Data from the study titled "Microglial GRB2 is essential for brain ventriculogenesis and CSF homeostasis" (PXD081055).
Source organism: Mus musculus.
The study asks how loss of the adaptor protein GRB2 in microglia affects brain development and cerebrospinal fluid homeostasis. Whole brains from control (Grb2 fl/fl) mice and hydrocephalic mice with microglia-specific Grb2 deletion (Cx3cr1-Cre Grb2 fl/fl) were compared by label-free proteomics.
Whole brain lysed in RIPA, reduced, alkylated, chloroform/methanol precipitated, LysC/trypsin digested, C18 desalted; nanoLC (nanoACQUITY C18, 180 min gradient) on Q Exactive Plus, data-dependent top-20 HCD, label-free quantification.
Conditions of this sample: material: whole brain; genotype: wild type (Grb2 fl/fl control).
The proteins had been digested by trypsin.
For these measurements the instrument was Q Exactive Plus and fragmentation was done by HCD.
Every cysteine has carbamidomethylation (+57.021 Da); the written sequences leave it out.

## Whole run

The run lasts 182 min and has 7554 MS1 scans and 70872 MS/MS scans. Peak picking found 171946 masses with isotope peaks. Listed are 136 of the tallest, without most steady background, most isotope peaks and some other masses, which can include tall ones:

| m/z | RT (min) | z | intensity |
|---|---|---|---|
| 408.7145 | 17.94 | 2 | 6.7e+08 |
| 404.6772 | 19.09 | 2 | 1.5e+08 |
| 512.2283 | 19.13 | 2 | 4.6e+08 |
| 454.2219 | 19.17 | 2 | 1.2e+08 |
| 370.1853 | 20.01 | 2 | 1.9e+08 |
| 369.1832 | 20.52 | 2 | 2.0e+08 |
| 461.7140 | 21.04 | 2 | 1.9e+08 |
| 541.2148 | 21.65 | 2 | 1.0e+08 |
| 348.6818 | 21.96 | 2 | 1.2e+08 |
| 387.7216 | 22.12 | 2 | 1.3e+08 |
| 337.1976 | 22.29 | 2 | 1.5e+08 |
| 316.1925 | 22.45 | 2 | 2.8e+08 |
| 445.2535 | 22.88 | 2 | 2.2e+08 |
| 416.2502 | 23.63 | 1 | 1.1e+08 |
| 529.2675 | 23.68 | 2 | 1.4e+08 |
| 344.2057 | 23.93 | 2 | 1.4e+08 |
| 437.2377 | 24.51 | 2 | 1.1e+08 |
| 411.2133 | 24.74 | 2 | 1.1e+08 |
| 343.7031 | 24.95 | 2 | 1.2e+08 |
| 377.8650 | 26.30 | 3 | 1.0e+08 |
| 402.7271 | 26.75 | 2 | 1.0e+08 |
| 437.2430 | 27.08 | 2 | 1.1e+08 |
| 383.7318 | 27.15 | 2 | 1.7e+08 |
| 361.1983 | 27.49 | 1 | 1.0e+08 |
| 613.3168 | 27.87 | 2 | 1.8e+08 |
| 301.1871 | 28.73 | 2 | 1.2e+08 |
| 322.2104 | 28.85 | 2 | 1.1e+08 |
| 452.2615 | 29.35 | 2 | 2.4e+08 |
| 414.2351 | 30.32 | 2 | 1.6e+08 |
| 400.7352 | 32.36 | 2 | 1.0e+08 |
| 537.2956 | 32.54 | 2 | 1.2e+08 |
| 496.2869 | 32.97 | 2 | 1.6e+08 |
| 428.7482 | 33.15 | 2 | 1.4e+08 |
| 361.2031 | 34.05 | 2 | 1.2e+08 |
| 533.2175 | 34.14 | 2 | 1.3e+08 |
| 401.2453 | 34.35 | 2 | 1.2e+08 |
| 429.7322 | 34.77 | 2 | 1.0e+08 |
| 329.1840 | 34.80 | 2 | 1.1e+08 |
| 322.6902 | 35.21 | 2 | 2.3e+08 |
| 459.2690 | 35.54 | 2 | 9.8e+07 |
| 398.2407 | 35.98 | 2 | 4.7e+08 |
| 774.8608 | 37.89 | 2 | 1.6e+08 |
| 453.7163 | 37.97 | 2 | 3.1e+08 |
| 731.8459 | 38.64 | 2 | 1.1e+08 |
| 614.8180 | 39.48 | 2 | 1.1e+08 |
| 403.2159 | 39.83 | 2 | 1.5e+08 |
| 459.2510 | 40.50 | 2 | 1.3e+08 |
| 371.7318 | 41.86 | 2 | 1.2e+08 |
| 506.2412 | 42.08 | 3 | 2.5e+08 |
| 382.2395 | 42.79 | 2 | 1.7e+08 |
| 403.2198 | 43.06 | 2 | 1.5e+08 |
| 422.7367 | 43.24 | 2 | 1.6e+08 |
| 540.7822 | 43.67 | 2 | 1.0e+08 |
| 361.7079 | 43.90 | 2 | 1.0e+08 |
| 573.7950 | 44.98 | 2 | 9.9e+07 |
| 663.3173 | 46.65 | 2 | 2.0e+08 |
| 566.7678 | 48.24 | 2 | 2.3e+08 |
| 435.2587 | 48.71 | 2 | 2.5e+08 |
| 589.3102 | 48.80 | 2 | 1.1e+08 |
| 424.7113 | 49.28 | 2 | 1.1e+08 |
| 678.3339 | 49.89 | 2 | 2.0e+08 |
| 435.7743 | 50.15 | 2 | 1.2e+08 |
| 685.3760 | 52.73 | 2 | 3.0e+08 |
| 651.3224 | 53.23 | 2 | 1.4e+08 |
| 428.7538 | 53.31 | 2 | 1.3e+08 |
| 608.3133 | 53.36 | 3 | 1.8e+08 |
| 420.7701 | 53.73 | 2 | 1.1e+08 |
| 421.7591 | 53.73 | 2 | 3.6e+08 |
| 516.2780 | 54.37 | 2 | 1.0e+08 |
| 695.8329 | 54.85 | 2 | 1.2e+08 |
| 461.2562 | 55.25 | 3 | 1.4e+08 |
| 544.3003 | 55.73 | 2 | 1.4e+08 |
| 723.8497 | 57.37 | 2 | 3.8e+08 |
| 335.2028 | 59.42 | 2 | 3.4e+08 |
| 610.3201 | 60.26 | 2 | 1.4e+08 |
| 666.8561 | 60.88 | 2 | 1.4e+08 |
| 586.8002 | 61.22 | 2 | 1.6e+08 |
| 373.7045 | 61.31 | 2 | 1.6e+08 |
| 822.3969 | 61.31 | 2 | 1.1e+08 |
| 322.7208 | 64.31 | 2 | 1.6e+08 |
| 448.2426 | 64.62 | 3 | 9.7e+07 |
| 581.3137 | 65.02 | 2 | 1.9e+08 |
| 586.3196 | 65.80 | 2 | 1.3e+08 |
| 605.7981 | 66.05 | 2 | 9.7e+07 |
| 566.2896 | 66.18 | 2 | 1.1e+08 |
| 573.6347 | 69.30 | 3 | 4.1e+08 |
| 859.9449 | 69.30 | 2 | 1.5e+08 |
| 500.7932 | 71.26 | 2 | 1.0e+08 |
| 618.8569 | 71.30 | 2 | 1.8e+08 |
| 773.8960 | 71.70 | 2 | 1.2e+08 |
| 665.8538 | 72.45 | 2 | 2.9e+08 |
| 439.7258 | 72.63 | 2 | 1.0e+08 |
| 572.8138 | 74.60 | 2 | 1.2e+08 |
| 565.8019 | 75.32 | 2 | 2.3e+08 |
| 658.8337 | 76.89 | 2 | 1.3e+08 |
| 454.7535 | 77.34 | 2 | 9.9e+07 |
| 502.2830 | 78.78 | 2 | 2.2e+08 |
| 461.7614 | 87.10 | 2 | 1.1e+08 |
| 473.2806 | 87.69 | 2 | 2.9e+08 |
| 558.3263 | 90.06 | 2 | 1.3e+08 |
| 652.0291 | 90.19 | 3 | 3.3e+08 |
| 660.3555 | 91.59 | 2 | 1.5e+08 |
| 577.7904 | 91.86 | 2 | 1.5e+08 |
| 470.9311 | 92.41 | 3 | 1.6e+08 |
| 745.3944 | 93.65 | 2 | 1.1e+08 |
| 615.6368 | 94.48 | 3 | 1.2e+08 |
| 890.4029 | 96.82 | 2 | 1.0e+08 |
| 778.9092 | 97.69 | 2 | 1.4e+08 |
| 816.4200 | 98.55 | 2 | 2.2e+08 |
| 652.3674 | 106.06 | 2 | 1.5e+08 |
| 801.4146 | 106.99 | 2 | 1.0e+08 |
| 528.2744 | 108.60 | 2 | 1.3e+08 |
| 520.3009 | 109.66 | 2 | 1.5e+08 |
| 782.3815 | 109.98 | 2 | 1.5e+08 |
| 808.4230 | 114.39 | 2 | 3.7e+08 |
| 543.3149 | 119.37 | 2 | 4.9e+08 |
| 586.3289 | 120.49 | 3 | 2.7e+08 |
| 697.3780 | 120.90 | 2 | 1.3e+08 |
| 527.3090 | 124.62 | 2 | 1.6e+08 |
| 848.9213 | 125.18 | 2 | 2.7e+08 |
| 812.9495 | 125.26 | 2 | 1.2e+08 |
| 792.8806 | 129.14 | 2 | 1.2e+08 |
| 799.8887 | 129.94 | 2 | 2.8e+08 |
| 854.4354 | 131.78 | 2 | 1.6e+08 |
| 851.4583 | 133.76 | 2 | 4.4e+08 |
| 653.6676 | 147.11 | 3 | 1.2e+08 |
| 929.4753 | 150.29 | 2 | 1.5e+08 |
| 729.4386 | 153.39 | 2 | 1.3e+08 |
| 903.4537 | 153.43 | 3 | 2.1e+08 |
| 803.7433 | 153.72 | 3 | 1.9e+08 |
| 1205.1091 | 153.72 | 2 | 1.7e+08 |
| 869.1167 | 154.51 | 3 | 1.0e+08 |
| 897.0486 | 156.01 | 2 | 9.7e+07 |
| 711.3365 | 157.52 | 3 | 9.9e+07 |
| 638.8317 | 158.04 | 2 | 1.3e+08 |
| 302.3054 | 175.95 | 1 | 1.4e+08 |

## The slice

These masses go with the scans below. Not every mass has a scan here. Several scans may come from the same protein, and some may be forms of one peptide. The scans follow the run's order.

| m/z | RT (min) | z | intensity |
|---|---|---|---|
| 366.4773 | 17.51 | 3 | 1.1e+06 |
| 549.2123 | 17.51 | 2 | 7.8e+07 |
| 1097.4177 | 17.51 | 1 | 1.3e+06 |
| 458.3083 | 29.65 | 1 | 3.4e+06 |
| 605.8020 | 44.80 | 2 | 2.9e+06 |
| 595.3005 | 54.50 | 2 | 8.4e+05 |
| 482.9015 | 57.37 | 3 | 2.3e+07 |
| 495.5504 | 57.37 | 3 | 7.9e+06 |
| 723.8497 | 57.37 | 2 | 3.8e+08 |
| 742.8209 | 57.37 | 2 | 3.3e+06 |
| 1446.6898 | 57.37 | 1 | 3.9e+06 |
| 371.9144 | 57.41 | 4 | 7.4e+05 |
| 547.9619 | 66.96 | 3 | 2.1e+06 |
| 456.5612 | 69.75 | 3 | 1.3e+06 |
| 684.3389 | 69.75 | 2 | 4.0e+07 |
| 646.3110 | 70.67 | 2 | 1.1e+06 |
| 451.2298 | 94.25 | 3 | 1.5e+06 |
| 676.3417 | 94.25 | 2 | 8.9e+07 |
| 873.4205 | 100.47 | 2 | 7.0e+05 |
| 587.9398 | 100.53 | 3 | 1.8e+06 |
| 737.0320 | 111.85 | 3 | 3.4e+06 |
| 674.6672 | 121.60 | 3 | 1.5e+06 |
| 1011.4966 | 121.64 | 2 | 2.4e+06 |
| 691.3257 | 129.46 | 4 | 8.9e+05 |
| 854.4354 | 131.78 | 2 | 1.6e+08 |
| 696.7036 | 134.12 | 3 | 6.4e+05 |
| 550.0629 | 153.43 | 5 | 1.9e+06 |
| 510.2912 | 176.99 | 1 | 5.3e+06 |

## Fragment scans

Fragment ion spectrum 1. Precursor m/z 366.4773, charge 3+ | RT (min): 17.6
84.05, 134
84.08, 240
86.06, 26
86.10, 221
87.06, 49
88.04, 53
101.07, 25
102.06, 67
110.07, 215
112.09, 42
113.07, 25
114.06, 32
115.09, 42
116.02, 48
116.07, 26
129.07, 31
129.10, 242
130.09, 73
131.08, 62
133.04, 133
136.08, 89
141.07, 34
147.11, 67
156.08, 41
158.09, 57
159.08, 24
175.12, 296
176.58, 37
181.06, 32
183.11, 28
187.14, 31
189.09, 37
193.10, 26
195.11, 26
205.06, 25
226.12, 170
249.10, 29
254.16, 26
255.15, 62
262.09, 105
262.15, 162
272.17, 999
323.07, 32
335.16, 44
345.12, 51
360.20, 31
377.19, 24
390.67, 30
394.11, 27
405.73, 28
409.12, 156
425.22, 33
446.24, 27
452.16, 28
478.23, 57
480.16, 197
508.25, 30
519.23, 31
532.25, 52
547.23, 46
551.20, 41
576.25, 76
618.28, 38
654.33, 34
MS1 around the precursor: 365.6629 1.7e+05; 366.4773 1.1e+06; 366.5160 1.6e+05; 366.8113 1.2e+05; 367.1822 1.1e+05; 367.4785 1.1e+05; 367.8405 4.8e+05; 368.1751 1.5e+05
Annotation: a1 = 87.06; Imm-D = 88.04; Imm-R-NH3 = 112.09; Imm-C(cam) = 133.04; y1-NH3 = 158.09; y1 = 175.12; y2-H2O = 254.16; y2-NH3 = 255.15; b2 = 262.09; y2 = 272.17; b3-CH4SO = 345.12; b3 = 409.12; a4 = 452.16; b4 = 480.16; y4 = 547.23; b5 = 551.20
Suggested sequence: NM(ox)M(ox)AACDPR (confident)

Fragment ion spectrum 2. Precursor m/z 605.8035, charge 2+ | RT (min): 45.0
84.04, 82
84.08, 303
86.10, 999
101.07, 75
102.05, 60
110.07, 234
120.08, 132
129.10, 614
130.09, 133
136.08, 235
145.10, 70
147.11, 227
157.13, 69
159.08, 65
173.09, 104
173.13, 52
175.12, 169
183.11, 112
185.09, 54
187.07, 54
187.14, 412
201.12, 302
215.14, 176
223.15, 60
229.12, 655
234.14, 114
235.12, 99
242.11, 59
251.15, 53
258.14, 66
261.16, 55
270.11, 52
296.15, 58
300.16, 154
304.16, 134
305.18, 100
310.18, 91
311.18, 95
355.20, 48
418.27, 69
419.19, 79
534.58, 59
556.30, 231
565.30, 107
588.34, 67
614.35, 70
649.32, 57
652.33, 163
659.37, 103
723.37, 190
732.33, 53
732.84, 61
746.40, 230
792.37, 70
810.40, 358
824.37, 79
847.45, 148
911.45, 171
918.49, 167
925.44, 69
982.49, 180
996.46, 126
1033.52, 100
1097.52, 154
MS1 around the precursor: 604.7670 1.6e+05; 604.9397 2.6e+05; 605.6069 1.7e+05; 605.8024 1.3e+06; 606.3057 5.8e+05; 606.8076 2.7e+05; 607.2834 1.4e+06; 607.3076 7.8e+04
Annotation: Imm-K-NH3 = 84.08; Imm-L/I = 86.10; y1-H2O = 129.10; y1-NH3 = 130.09; int. AT-CO = 145.10; y1 = 147.11; int. SA = 159.08; int. AT = 173.09; int. DA = 187.07; a2 = 201.12; b2 = 229.12; y2 = 234.14; b3 = 300.16; y3 = 305.18; y4 = 418.27; int. ASM(ox)L = 419.19; y5 = 565.30; y6-CH4SO = 588.34; y6 = 652.33; y7-CH4SO = 659.37; y7 = 723.37; y8-CH4SO = 746.40; y8 = 810.40; y9-CH4SO = 847.45; y9 = 911.45; y10-CH4SO = 918.49; y10 = 982.49; y11-CH4SO = 1033.52; y11 = 1097.52
Suggested sequence: IDATSASM(ox)LASK (confident)

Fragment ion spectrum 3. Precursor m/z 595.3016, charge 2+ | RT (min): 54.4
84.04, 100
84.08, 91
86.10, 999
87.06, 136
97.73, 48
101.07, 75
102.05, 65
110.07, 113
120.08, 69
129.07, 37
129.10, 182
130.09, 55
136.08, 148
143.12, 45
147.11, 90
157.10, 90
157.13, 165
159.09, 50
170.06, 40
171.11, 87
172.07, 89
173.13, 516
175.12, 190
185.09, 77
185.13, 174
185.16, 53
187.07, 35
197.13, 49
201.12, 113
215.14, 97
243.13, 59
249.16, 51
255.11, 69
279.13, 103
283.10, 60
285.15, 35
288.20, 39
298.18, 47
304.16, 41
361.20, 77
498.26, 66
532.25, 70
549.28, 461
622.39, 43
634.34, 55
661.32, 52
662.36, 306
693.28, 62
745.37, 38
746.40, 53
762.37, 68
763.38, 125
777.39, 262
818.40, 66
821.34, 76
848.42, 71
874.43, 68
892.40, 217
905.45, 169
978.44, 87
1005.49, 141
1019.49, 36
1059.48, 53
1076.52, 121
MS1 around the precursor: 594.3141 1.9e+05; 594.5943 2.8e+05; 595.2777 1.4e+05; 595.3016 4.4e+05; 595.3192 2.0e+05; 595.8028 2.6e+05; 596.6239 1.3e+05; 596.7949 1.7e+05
Annotation: Imm-L/I = 86.10; Imm-N = 87.06; int. GA-CO = 101.07; int. GA = 129.07; Imm-Y = 136.08; a2 = 143.12; b2 = 171.11; int. GN = 172.07; y1 = 175.12; int. AD = 187.07; b3 = 285.15; y4-NH3 = 532.25; y4 = 549.28; y5 = 662.36; y6 = 777.39; y7 = 848.42; y8 = 905.45; y9 = 1019.49; y10-NH3 = 1059.48
Suggested sequence: LGNGADLPNYR (confident)

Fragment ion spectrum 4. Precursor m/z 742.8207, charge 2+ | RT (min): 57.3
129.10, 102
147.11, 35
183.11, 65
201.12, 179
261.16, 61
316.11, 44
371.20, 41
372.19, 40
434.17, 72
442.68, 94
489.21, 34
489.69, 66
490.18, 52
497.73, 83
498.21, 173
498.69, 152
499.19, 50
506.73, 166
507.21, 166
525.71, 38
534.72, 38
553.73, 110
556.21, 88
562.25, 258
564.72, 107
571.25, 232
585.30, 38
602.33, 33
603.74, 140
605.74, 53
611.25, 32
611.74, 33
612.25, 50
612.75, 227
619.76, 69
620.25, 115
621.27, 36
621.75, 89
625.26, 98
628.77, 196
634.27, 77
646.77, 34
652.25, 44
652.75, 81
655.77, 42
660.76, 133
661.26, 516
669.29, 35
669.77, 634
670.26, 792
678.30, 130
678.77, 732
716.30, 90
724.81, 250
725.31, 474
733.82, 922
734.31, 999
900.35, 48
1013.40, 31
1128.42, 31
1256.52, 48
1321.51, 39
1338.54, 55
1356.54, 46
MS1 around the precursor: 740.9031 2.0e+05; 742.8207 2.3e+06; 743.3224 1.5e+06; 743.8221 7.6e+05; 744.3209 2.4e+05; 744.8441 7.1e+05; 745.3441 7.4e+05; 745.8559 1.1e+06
Annotation: y1-H2O = 129.10; y1 = 147.11; a2 = 201.12; y2 = 261.16; y3-H2O = 371.20; y3-NH3 = 372.19; y9-H2O^2 = 562.25; y9^2 = 571.25; y5-NH3 = 585.30; y5 = 602.33; y10-H2O^2 = 619.76; y10-NH3^2 = 620.25; y10^2 = 628.77; y11-H2O^2 = 669.29; y11^2 = 678.30; prec-H2O^2 = 733.82; prec-NH3^2 = 734.31; y10 = 1256.52; b11-NH3 = 1321.51; b11 = 1338.54
Suggested sequence: EVDEQMLNVQNK + a calcium ion in place of two protons (+37.947 Da) (site open) (probable)

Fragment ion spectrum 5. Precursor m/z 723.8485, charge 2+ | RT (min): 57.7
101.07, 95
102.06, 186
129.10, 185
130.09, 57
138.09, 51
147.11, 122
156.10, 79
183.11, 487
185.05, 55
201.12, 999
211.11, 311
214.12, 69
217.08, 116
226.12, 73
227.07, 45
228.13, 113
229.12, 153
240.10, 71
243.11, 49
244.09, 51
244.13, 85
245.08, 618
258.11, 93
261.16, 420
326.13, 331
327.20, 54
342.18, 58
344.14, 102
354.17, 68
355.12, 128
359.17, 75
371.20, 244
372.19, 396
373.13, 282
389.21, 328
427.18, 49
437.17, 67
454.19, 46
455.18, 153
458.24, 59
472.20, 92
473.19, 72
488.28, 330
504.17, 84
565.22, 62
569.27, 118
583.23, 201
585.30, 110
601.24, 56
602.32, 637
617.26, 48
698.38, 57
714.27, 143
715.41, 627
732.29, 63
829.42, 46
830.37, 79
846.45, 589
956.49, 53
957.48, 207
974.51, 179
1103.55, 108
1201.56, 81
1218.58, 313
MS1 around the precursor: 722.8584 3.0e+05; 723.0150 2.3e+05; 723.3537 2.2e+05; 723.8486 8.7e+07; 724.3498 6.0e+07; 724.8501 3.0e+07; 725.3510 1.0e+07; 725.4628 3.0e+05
Against scan 4, this peptide measures about 37.94 Da lighter. Recurring here: scan 4's y1, y2 and y5. Moved by the same mass: scan 4's y10 to 1218.58.
Annotation: Imm-Q = 101.07; a1 = 102.06; y1-H2O = 129.10; y1-NH3 = 130.09; y1 = 147.11; a2 = 201.12; b2-H2O = 211.11; int. NV = 214.12; int. DE-CO = 217.08; int. DE-H2O = 227.07; int. LN = 228.13; b2 = 229.12; int. EQ-H2O = 240.10; int. QN = 243.11; y2-NH3 = 244.13; int. DE = 245.08; int. EQ = 258.11; y2 = 261.16; b3-H2O = 326.13; int. LNV = 327.20; int. NVQ = 342.18; b3 = 344.14; int. DEQ-H2O = 355.12; int. MLN = 359.17; y3-H2O = 371.20; y3-NH3 = 372.19; int. DEQ = 373.13; y3 = 389.21; b4-H2O = 455.18; int. MLNV = 458.24; int. VDEQ = 472.20; b4 = 473.19; y4 = 488.28; int. DEQM = 504.17; b5-H2O = 583.23; y5-NH3 = 585.30; b5 = 601.24; y5 = 602.32; y6-NH3 = 698.38; b6-H2O = 714.27; y6 = 715.41; b6 = 732.29; y7-NH3 = 829.42; y7 = 846.45; y8-NH3 = 957.48; y8 = 974.51; y9 = 1103.55; y10 = 1218.58
Suggested sequence: EVDEQMLNVQNK (confident)

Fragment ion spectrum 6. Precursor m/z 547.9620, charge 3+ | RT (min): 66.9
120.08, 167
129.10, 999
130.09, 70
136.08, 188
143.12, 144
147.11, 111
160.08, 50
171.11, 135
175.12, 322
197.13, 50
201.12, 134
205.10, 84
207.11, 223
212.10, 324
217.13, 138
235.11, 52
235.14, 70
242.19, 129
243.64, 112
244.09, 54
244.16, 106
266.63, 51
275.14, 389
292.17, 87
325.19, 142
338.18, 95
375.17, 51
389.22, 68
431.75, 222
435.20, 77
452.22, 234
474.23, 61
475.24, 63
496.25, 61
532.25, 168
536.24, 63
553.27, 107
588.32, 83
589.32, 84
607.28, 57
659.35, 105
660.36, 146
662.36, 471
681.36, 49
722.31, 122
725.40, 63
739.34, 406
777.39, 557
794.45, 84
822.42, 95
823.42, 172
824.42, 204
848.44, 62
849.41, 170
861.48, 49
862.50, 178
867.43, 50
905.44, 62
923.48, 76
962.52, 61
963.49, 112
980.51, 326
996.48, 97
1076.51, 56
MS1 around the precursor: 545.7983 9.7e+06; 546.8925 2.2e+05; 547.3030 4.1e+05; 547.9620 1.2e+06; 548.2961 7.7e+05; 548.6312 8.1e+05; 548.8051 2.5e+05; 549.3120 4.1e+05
Against scan 3, this peptide measures about 452.28 Da heavier. Recurring here: that scan's y1, y5, y6 and y8.
Annotation: Imm-Y = 136.08; y1 = 175.12; b2 = 242.19; int. GAD = 244.09; y4-NH3^2 = 266.63; y4^2 = 275.14; int. PNL = 325.19; y2 = 338.18; int. PNY = 375.17; b8-NH3^2 = 389.22; y3-NH3 = 435.20; y3 = 452.22; int. PNLGN = 496.25; y4-NH3 = 532.25; int. PNLGNG = 553.27; y5 = 662.36; y6 = 777.39; b8 = 794.45; y8 = 905.44; b10-H2O = 962.52; b10-NH3 = 963.49; b10 = 980.51; y10 = 1076.51
Suggested sequence: LKPNLGNGADLPNYR (confident)

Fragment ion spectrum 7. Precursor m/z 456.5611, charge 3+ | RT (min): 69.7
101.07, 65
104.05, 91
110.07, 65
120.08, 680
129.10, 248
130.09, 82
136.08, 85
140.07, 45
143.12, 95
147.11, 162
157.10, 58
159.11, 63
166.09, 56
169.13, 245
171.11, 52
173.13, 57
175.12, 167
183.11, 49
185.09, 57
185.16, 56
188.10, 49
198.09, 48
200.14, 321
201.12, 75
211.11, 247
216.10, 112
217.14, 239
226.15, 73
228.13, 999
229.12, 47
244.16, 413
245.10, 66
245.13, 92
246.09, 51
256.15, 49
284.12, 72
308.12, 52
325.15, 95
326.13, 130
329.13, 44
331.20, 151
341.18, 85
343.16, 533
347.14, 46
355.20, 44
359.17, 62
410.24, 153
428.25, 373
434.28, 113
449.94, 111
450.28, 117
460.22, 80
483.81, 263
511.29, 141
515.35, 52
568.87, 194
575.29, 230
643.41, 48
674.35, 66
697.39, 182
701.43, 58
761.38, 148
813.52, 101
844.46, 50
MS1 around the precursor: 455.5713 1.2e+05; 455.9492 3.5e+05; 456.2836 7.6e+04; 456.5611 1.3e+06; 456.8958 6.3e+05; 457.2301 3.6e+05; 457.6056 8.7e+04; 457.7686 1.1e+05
Annotation: Imm-M = 104.05; Imm-F = 120.08; y1-H2O = 129.10; y1-NH3 = 130.09; y1 = 147.11; y3-H2O^2 = 157.10; a2 = 217.14; y2-H2O = 226.15; y2 = 244.16; b2 = 245.13; int. MNT-H2O = 329.13; y3 = 331.20; int. MNT = 347.14; b3 = 359.17; y4-H2O = 410.24; y4 = 428.25; b4 = 460.22; y5-CH4SO = 511.29; y5 = 575.29; y6 = 674.35; y7-CH4SO = 697.39; y7 = 761.38; y8-CH4SO = 844.46
Suggested sequence: IMNTFSVM(ox)PSPK (confident)

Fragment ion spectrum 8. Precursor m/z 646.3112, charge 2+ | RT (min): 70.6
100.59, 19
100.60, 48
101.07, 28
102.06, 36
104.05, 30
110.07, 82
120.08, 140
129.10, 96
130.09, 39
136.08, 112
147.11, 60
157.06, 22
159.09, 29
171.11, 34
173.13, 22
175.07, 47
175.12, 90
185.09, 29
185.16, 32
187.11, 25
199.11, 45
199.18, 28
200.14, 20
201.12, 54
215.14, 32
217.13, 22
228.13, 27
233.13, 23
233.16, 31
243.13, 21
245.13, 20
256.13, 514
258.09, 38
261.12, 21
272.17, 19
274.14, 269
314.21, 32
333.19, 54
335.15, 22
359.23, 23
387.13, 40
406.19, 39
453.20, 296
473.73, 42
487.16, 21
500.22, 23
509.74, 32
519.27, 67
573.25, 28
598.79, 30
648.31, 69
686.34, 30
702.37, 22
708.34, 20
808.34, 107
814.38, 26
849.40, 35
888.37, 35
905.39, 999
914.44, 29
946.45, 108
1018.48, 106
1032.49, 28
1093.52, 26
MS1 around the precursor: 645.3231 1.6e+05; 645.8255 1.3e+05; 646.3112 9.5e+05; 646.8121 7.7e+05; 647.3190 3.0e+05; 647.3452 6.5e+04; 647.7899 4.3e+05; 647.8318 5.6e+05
Annotation: Imm-E = 102.06; b2-H2O = 157.06; b2 = 175.07; y1 = 175.12; int. SV = 187.11; int. EL-CO = 215.14; int. EL = 243.13; b3-H2O = 256.13; int. PC = 258.09; b3 = 274.14; y2 = 335.15; int. PCE = 387.13; y3 = 406.19; y7^2 = 453.20; int. LPCE = 500.22; y8^2 = 509.74; y4 = 519.27; y5 = 648.31; y6 = 808.34; y7-NH3 = 888.37; y7 = 905.39; y8 = 1018.48
Suggested sequence: SSVLPCELACR (confident)

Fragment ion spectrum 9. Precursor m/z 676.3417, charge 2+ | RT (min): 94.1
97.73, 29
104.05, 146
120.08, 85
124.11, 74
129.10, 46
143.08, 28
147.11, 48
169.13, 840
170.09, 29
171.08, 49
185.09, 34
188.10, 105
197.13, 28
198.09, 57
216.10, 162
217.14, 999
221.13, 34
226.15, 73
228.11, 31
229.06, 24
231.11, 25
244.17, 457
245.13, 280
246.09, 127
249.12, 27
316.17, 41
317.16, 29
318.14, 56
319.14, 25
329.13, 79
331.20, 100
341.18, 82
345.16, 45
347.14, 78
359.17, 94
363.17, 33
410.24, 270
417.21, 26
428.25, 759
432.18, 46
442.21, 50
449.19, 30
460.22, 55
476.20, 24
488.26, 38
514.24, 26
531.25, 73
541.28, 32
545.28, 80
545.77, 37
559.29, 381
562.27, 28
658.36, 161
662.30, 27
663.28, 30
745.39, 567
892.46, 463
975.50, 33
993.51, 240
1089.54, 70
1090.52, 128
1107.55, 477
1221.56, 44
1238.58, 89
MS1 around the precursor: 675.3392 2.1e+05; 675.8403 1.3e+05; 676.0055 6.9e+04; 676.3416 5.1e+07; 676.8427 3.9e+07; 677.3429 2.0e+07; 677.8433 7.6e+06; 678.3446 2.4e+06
Relative to scan 7, this peptide measures about 15.99 Da lighter. Recurring here: that scan's b2, b3, b4, y1, y2, y3 and y4. Moved by the same mass: that scan's y5 to 559.29, y6 to 658.36, y7 to 745.39.
Annotation: Imm-M = 104.05; Imm-F = 120.08; y1-H2O = 129.10; y1 = 147.11; int. PS = 185.09; int. NT-CO = 188.10; int. NT-H2O = 198.09; int. NT = 216.10; a2 = 217.14; int. TF-CO = 221.13; y2-H2O = 226.15; int. TF-H2O = 231.11; y2 = 244.17; b2 = 245.13; int. MN = 246.09; int. TF = 249.12; int. SVM = 318.14; int. MNT-H2O = 329.13; y3 = 331.20; int. NTF-H2O = 345.16; int. MNT = 347.14; b3 = 359.17; int. NTF = 363.17; y4-H2O = 410.24; y4 = 428.25; b4-H2O = 442.21; b4 = 460.22; y5-H2O = 541.28; y10-H2O^2 = 545.28; y10-NH3^2 = 545.77; y5 = 559.29; y6 = 658.36; y7 = 745.39; y8 = 892.46; y9-H2O = 975.50; y9 = 993.51; y10-H2O = 1089.54; y10 = 1107.55; y11-NH3 = 1221.56; y11 = 1238.58
Suggested sequence: IMNTFSVMPSPK (confident)

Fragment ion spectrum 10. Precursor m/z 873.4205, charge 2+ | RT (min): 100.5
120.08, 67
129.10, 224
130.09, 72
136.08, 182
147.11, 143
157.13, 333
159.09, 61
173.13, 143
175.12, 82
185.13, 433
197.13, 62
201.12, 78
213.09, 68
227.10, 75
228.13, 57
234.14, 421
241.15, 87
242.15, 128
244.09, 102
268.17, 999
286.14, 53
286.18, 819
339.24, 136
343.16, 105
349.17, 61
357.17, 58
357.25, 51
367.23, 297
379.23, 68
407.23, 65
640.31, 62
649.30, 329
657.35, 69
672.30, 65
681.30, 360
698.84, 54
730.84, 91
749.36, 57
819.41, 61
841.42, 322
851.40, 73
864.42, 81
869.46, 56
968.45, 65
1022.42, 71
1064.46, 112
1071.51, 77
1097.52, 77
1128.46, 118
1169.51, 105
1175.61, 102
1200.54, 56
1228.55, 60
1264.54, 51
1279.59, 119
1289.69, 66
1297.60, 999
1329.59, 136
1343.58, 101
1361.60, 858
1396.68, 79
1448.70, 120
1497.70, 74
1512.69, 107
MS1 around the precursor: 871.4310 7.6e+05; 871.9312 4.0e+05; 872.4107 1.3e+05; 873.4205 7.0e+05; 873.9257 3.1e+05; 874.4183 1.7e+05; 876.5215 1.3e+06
Annotation: Imm-F = 120.08; y1-H2O = 129.10; y1-NH3 = 130.09; y1 = 147.11; a2 = 157.13; int. TV-CO = 173.13; b2 = 185.13; int. VP = 197.13; int. TV = 201.12; y2 = 234.14; b3-H2O = 268.17; b3 = 286.18; y3 = 349.17; b4-H2O = 367.23; y11-CH4SO^2 = 649.30; y11-H2O^2 = 672.30; y11^2 = 681.30; y12-CH4SO^2 = 698.84; y12^2 = 730.84; prec-CH4SO^2 = 841.42; prec-H2O^2 = 864.42; y10-CH4SO = 1200.54; y10 = 1264.54; y11-CH4SO = 1297.60; y11-H2O = 1343.58; y11 = 1361.60; y12-CH4SO = 1396.68; b13-CH4SO = 1448.70; b13 = 1512.69
Suggested sequence: ALTVPELTQQM(ox)FDSK and a sodium ion in place of a proton (+21.982 Da), position not fixed by the fragments (probable)

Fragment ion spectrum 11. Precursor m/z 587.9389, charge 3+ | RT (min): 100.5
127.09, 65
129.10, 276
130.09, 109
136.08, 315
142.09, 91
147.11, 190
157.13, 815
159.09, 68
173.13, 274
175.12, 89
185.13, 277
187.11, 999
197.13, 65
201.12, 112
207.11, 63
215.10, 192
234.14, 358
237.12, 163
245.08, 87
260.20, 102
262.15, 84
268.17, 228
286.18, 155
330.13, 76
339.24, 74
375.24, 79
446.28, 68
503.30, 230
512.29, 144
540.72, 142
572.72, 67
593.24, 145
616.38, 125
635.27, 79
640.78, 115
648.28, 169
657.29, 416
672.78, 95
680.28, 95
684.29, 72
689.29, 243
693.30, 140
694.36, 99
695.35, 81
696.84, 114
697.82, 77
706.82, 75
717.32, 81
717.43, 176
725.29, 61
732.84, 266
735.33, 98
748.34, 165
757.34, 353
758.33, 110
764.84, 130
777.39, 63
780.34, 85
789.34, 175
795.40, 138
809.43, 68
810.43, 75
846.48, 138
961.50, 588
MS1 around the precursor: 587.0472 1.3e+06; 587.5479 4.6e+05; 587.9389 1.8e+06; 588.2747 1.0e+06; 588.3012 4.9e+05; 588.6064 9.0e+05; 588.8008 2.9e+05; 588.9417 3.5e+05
Annotation: y1-H2O = 129.10; y1-NH3 = 130.09; y1 = 147.11; a2 = 157.13; b2 = 185.13; y2 = 234.14; b3-H2O = 268.17; b3 = 286.18; y11-CH4SO^2 = 657.29; y11-H2O^2 = 680.28; y11^2 = 689.29; y13-CH4SO^2 = 757.34; y13-H2O^2 = 780.34; y13^2 = 789.34
Suggested sequence: ALTVPELTQQM(ox)FDSK, carrying a calcium ion in place of two protons (+37.947 Da) at an undetermined site (possible)

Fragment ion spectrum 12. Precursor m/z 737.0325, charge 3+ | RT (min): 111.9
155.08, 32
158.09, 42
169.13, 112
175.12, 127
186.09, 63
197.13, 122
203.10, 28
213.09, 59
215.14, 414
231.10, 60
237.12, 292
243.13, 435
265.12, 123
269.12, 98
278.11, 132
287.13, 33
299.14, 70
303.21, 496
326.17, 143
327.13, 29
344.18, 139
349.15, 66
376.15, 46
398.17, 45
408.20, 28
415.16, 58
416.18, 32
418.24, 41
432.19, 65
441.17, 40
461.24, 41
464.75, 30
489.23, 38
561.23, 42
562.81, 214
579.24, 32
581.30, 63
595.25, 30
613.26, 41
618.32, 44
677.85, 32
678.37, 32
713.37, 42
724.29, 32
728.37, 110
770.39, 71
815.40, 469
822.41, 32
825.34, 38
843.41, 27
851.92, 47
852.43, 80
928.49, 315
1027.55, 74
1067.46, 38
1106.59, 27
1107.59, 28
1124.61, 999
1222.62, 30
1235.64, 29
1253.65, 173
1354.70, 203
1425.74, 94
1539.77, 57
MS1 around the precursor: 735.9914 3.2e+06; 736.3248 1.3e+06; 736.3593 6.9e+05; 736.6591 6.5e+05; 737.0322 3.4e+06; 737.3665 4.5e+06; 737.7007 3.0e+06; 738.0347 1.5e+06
Annotation: y1-NH3 = 158.09; int. PV-CO = 169.13; y1 = 175.12; int. NA = 186.09; int. PV = 197.13; int. ET-CO = 203.10; int. ET-H2O = 213.09; a2 = 215.14; int. ET = 231.10; int. TY-CO = 237.12; b2 = 243.13; int. TY = 265.12; int. NAT-H2O = 269.12; int. YN = 278.11; int. NAT = 287.13; int. YY-CO = 299.14; y2 = 303.21; b3-H2O = 326.17; int. YY = 327.13; b3 = 344.18; int. YNA = 349.15; y6^2 = 408.20; int. NATE = 416.18; y3 = 418.24; int. YYN = 441.17; y7^2 = 464.75; b4-H2O = 489.23; y9^2 = 562.81; y4 = 581.30; y10-H2O^2 = 618.32; y11^2 = 677.85; y12^2 = 713.37; y5 = 728.37; y13^2 = 770.39; y6 = 815.40; y14-NH3^2 = 843.41; y14^2 = 851.92; y14^2 M+1 = 852.43; y7 = 928.49; y8 = 1027.55; b9-H2O = 1067.46; y9-H2O = 1106.59; y9-NH3 = 1107.59; y9 = 1124.61; y10-H2O = 1235.64; y10 = 1253.65; y11 = 1354.70; y12 = 1425.74; y13 = 1539.77
Suggested sequence: LETYYNATEPVISFYDKR (confident)

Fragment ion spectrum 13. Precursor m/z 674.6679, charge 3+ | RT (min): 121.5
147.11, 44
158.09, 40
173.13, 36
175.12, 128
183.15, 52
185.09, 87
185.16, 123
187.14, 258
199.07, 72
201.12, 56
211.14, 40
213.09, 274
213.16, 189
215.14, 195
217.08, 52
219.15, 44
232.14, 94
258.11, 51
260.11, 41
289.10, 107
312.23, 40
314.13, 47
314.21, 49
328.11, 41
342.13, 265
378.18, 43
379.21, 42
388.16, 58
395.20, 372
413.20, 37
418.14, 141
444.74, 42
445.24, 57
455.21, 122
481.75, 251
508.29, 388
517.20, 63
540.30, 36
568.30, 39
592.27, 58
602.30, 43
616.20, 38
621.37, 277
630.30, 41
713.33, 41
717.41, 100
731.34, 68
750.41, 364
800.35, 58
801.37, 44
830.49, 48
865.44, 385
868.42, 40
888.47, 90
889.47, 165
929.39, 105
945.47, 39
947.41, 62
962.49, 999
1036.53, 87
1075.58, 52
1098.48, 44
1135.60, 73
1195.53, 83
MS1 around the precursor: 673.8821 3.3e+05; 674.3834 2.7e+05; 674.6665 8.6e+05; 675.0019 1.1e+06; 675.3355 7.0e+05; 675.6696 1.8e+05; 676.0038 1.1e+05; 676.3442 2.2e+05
Annotation: y1-NH3 = 158.09; y1 = 175.12; int. LP-CO = 183.15; int. PD-CO = 185.09; int. IV-CO = 185.16; a2 = 187.14; int. ES-H2O = 199.07; int. LP = 211.14; int. PD = 213.09; int. IV = 213.16; b2 = 215.14; int. ES = 217.08; y2 = 232.14; int. QE = 258.11; int. VC = 260.11; int. CQ = 289.10; b3 = 314.21; int. PDE = 342.13; y3-NH3 = 378.18; int. VCQ = 388.16; y3 = 395.20; int. CQE = 418.14; int. ELPD = 455.21; y8^2 = 481.75; y4 = 508.29; int. VCQE = 517.20; int. PDELL = 568.30; b5 = 602.30; y5 = 621.37; b6-H2O = 713.33; b6 = 731.34; y6 = 750.41; b7-H2O = 800.35; y7 = 865.44; b8-H2O = 929.39; y8-NH3 = 945.47; b8 = 947.41; y8 = 962.49; y9 = 1075.58
Suggested sequence: TIVCQESELPDELLYGR (confident)

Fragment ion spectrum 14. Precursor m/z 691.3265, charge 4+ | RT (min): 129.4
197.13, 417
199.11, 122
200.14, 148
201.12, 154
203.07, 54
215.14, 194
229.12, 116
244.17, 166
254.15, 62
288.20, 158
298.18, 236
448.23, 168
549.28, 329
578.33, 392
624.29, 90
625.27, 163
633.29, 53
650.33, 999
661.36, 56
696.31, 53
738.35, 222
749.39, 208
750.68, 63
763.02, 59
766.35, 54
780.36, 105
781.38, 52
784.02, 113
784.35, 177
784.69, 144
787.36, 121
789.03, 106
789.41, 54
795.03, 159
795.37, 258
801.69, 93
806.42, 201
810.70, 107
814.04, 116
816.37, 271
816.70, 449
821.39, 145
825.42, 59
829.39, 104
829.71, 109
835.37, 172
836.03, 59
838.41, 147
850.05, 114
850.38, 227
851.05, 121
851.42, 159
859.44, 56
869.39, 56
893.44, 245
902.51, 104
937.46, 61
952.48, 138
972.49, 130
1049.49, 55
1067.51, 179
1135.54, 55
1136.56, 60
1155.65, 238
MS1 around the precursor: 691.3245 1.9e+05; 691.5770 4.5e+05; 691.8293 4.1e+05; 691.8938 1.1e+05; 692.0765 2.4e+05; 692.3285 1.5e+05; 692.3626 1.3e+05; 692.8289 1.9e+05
Annotation: b2-H2O = 197.13; b2 = 215.14; y2 = 288.20; b3-H2O = 298.18; y3 = 448.23; y4 = 549.28; y5-NH3 = 633.29; y5 = 650.33; y6 = 749.39; y21^3 = 784.02; y21^3 M+1 = 784.35; y7 = 806.42; y22^3 = 816.37; y22^3 M+1 = 816.70; y23^3 = 850.05; y23^3 M+1 = 850.38; y8 = 893.44
Suggested sequence: LTTPTYGDLNHLVSATM(ox)SGVTTCLR + a calcium ion in place of two protons (+37.947 Da) (site open) (possible)

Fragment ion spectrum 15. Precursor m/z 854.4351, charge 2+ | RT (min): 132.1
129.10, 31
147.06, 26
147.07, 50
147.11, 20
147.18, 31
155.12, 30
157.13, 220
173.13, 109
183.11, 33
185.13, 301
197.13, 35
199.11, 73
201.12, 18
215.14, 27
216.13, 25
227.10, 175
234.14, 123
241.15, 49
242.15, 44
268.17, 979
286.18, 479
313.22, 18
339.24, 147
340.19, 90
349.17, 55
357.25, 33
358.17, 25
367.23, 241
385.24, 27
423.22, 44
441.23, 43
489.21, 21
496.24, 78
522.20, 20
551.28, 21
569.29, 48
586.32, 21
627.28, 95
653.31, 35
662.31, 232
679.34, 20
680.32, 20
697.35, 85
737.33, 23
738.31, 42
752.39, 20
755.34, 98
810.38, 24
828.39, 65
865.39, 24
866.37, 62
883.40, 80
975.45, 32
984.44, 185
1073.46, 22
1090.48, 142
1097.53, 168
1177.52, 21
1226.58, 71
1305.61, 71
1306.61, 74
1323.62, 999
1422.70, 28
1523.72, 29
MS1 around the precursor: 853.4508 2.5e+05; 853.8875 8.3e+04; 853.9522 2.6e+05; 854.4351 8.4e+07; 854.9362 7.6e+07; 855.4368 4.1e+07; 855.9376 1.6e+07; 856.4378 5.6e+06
Compared with scan 10, the neutral mass is about 37.97 Da lighter. Recurring here: that scan's b2, b3, y1, y2 and y3. Shifted by that mass, divided by the ion's charge: that scan's y10 to 1226.58, y11 to 1323.62, y11^2 to 662.31.
Annotation: y1-H2O = 129.10; y1 = 147.11; a2 = 157.13; int. TV-CO = 173.13; int. TV-H2O = 183.11; b2 = 185.13; int. VP = 197.13; int. PE-CO = 199.11; int. TV = 201.12; int. LT = 215.14; y2-H2O = 216.13; int. PE = 227.10; y2 = 234.14; b3-H2O = 268.17; b3 = 286.18; int. PEL = 340.19; y3 = 349.17; a4 = 357.25; int. TQQ = 358.17; b4-H2O = 367.23; b4 = 385.24; int. PELT = 441.23; int. TQQM = 489.21; y4 = 496.24; int. QMFD = 522.20; int. PELTQ = 569.29; y5 = 627.28; y11-H2O^2 = 653.31; y11^2 = 662.31; int. PELTQQ = 697.35; y6-H2O = 737.33; y6-NH3 = 738.31; y6 = 755.34; y7-H2O = 865.39; y7-NH3 = 866.37; y7 = 883.40; y8 = 984.44; y9 = 1097.53; y10 = 1226.58; y11-H2O = 1305.61; y11-H2O M+1 = 1306.61; y11 = 1323.62; y12 = 1422.70
Suggested sequence: ALTVPELTQQMFDSK (confident)

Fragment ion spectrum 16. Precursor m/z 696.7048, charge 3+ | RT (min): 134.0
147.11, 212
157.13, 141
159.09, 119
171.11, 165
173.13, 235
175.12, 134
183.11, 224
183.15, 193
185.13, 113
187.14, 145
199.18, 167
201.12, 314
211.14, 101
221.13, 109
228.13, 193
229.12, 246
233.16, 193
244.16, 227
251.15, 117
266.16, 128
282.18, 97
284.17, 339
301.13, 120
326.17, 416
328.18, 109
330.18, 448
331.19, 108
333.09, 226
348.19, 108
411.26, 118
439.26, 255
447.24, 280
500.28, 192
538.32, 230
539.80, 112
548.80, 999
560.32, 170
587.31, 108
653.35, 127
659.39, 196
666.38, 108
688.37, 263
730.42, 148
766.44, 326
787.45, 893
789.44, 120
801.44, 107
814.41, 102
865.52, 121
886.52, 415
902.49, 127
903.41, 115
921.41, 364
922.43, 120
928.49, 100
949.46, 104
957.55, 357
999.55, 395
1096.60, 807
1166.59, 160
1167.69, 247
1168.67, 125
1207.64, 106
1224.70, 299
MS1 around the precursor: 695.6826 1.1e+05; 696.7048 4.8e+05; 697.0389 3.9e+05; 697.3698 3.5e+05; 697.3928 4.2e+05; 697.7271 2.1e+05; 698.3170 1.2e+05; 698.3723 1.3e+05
Annotation: y1 = 147.11; a2 = 173.13; b2-H2O = 183.11; b2 = 201.12; int. AVG = 228.13; y2-H2O = 266.16; int. PLA = 282.18; y2 = 284.17; b3-H2O = 330.18; int. CGD = 333.09; b3 = 348.19; y3 = 447.24; y4 = 560.32; y5 = 659.39; y6 = 730.42; y7 = 787.45; y16^2 = 814.41; y8 = 886.52; b9-H2O = 903.41; b9 = 921.41; y9 = 957.55; y11 = 1167.69; y12 = 1224.70
Suggested sequence: VTFLCGDAGPLAVGAVIYHK (confident)

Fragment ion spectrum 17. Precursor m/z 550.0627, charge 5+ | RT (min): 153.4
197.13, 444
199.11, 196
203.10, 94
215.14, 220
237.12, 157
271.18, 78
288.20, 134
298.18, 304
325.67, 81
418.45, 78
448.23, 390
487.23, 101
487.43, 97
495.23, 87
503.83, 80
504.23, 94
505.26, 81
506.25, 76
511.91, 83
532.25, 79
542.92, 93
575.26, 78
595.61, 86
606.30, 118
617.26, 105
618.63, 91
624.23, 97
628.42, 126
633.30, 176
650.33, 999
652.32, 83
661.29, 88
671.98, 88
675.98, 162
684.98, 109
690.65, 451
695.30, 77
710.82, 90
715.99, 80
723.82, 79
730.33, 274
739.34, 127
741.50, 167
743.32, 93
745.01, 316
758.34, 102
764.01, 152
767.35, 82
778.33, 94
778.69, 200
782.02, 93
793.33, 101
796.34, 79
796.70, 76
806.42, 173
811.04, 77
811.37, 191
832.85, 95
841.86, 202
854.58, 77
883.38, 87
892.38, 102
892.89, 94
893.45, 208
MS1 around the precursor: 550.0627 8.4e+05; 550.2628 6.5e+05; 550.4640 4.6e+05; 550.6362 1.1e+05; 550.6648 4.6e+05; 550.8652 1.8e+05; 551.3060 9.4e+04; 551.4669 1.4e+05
Annotation: -
Suggested sequence: no peptide assigned

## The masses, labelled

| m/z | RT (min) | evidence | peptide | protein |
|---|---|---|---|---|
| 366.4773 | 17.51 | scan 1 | NM(ox)M(ox)AACDPR | Tubb2a (or a close relative) |
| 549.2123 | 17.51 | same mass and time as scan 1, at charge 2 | NM(ox)M(ox)AACDPR | Tubb2a (or a close relative) |
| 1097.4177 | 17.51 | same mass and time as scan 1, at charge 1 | NM(ox)M(ox)AACDPR | Tubb2a (or a close relative) |
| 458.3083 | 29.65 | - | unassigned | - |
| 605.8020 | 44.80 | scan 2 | IDATSASM(ox)LASK | Pdia4 |
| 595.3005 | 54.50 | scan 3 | LGNGADLPNYR | Nudc |
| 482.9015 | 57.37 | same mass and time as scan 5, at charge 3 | EVDEQMLNVQNK | Tubb2a (or a close relative) |
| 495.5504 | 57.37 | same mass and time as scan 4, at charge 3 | EVDEQMLNVQNK and a calcium ion in place of two protons (+37.947 Da), position not fixed by the fragments | Tubb2a (or a close relative) |
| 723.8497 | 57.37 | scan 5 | EVDEQMLNVQNK | Tubb2a (or a close relative) |
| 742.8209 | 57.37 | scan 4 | EVDEQMLNVQNK, carrying a calcium ion in place of two protons (+37.947 Da) at an undetermined site | Tubb2a (or a close relative) |
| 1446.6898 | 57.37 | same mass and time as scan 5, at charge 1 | EVDEQMLNVQNK | Tubb2a (or a close relative) |
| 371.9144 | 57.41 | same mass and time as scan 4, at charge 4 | EVDEQMLNVQNK and a calcium ion in place of two protons (+37.947 Da), position not fixed by the fragments | Tubb2a (or a close relative) |
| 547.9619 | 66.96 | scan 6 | LKPNLGNGADLPNYR | Nudc |
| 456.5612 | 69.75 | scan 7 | IMNTFSVM(ox)PSPK | Tubb2a (or a close relative) |
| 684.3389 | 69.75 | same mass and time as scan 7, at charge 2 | IMNTFSVM(ox)PSPK | Tubb2a (or a close relative) |
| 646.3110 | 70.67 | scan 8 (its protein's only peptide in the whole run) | SSVLPCELACR | Slc30a1 (rests on one peptide) |
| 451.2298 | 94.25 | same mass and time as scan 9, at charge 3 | IMNTFSVMPSPK | Tubb2a (or a close relative) |
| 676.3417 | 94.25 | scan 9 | IMNTFSVMPSPK | Tubb2a (or a close relative) |
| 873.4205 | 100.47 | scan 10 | ALTVPELTQQM(ox)FDSK and a sodium ion in place of a proton (+21.982 Da), position not fixed by the fragments | Tubb2a (or a close relative) |
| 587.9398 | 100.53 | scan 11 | ALTVPELTQQM(ox)FDSK with a calcium ion in place of two protons (+37.947 Da) (unlocalised) (only a guess) | Tubb2a (or a close relative), if the peptide is right |
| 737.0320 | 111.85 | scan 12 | LETYYNATEPVISFYDKR | Ak1 |
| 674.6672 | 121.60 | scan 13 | TIVCQESELPDELLYGR | Lancl2 |
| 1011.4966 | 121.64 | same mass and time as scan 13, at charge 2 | TIVCQESELPDELLYGR | Lancl2 |
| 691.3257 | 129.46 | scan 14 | LTTPTYGDLNHLVSATM(ox)SGVTTCLR with a calcium ion in place of two protons (+37.947 Da); the site is not settled (only a guess) | Tubb2a (or a close relative), if the peptide is right |
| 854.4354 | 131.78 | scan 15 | ALTVPELTQQMFDSK | Tubb2a (or a close relative) |
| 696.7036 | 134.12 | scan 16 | VTFLCGDAGPLAVGAVIYHK | Lancl2 |
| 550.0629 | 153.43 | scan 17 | unassigned | - |
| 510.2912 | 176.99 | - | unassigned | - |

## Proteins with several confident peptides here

- Scans 1, 4, 5, 7, 9, 10 and 15: 4 peptides of Tubulin beta-2A chain (Tubb2a, Q7TMM9). These scans cover residues 163-174, 283-306 and 325-336 of its 445 residues. Each could also come from a close relative. Scans 11 and 14 may belong here too.
- Scans 3 and 6: 2 peptides of Nuclear migration protein nudC (Nudc, O35685). These scans cover residues 160-174 of its 332 residues.
- Scans 13 and 16: 2 peptides of LanC-like protein 2 (Lancl2, Q9JJK2). These scans cover residues 145-164 and 184-200 of its 450 residues.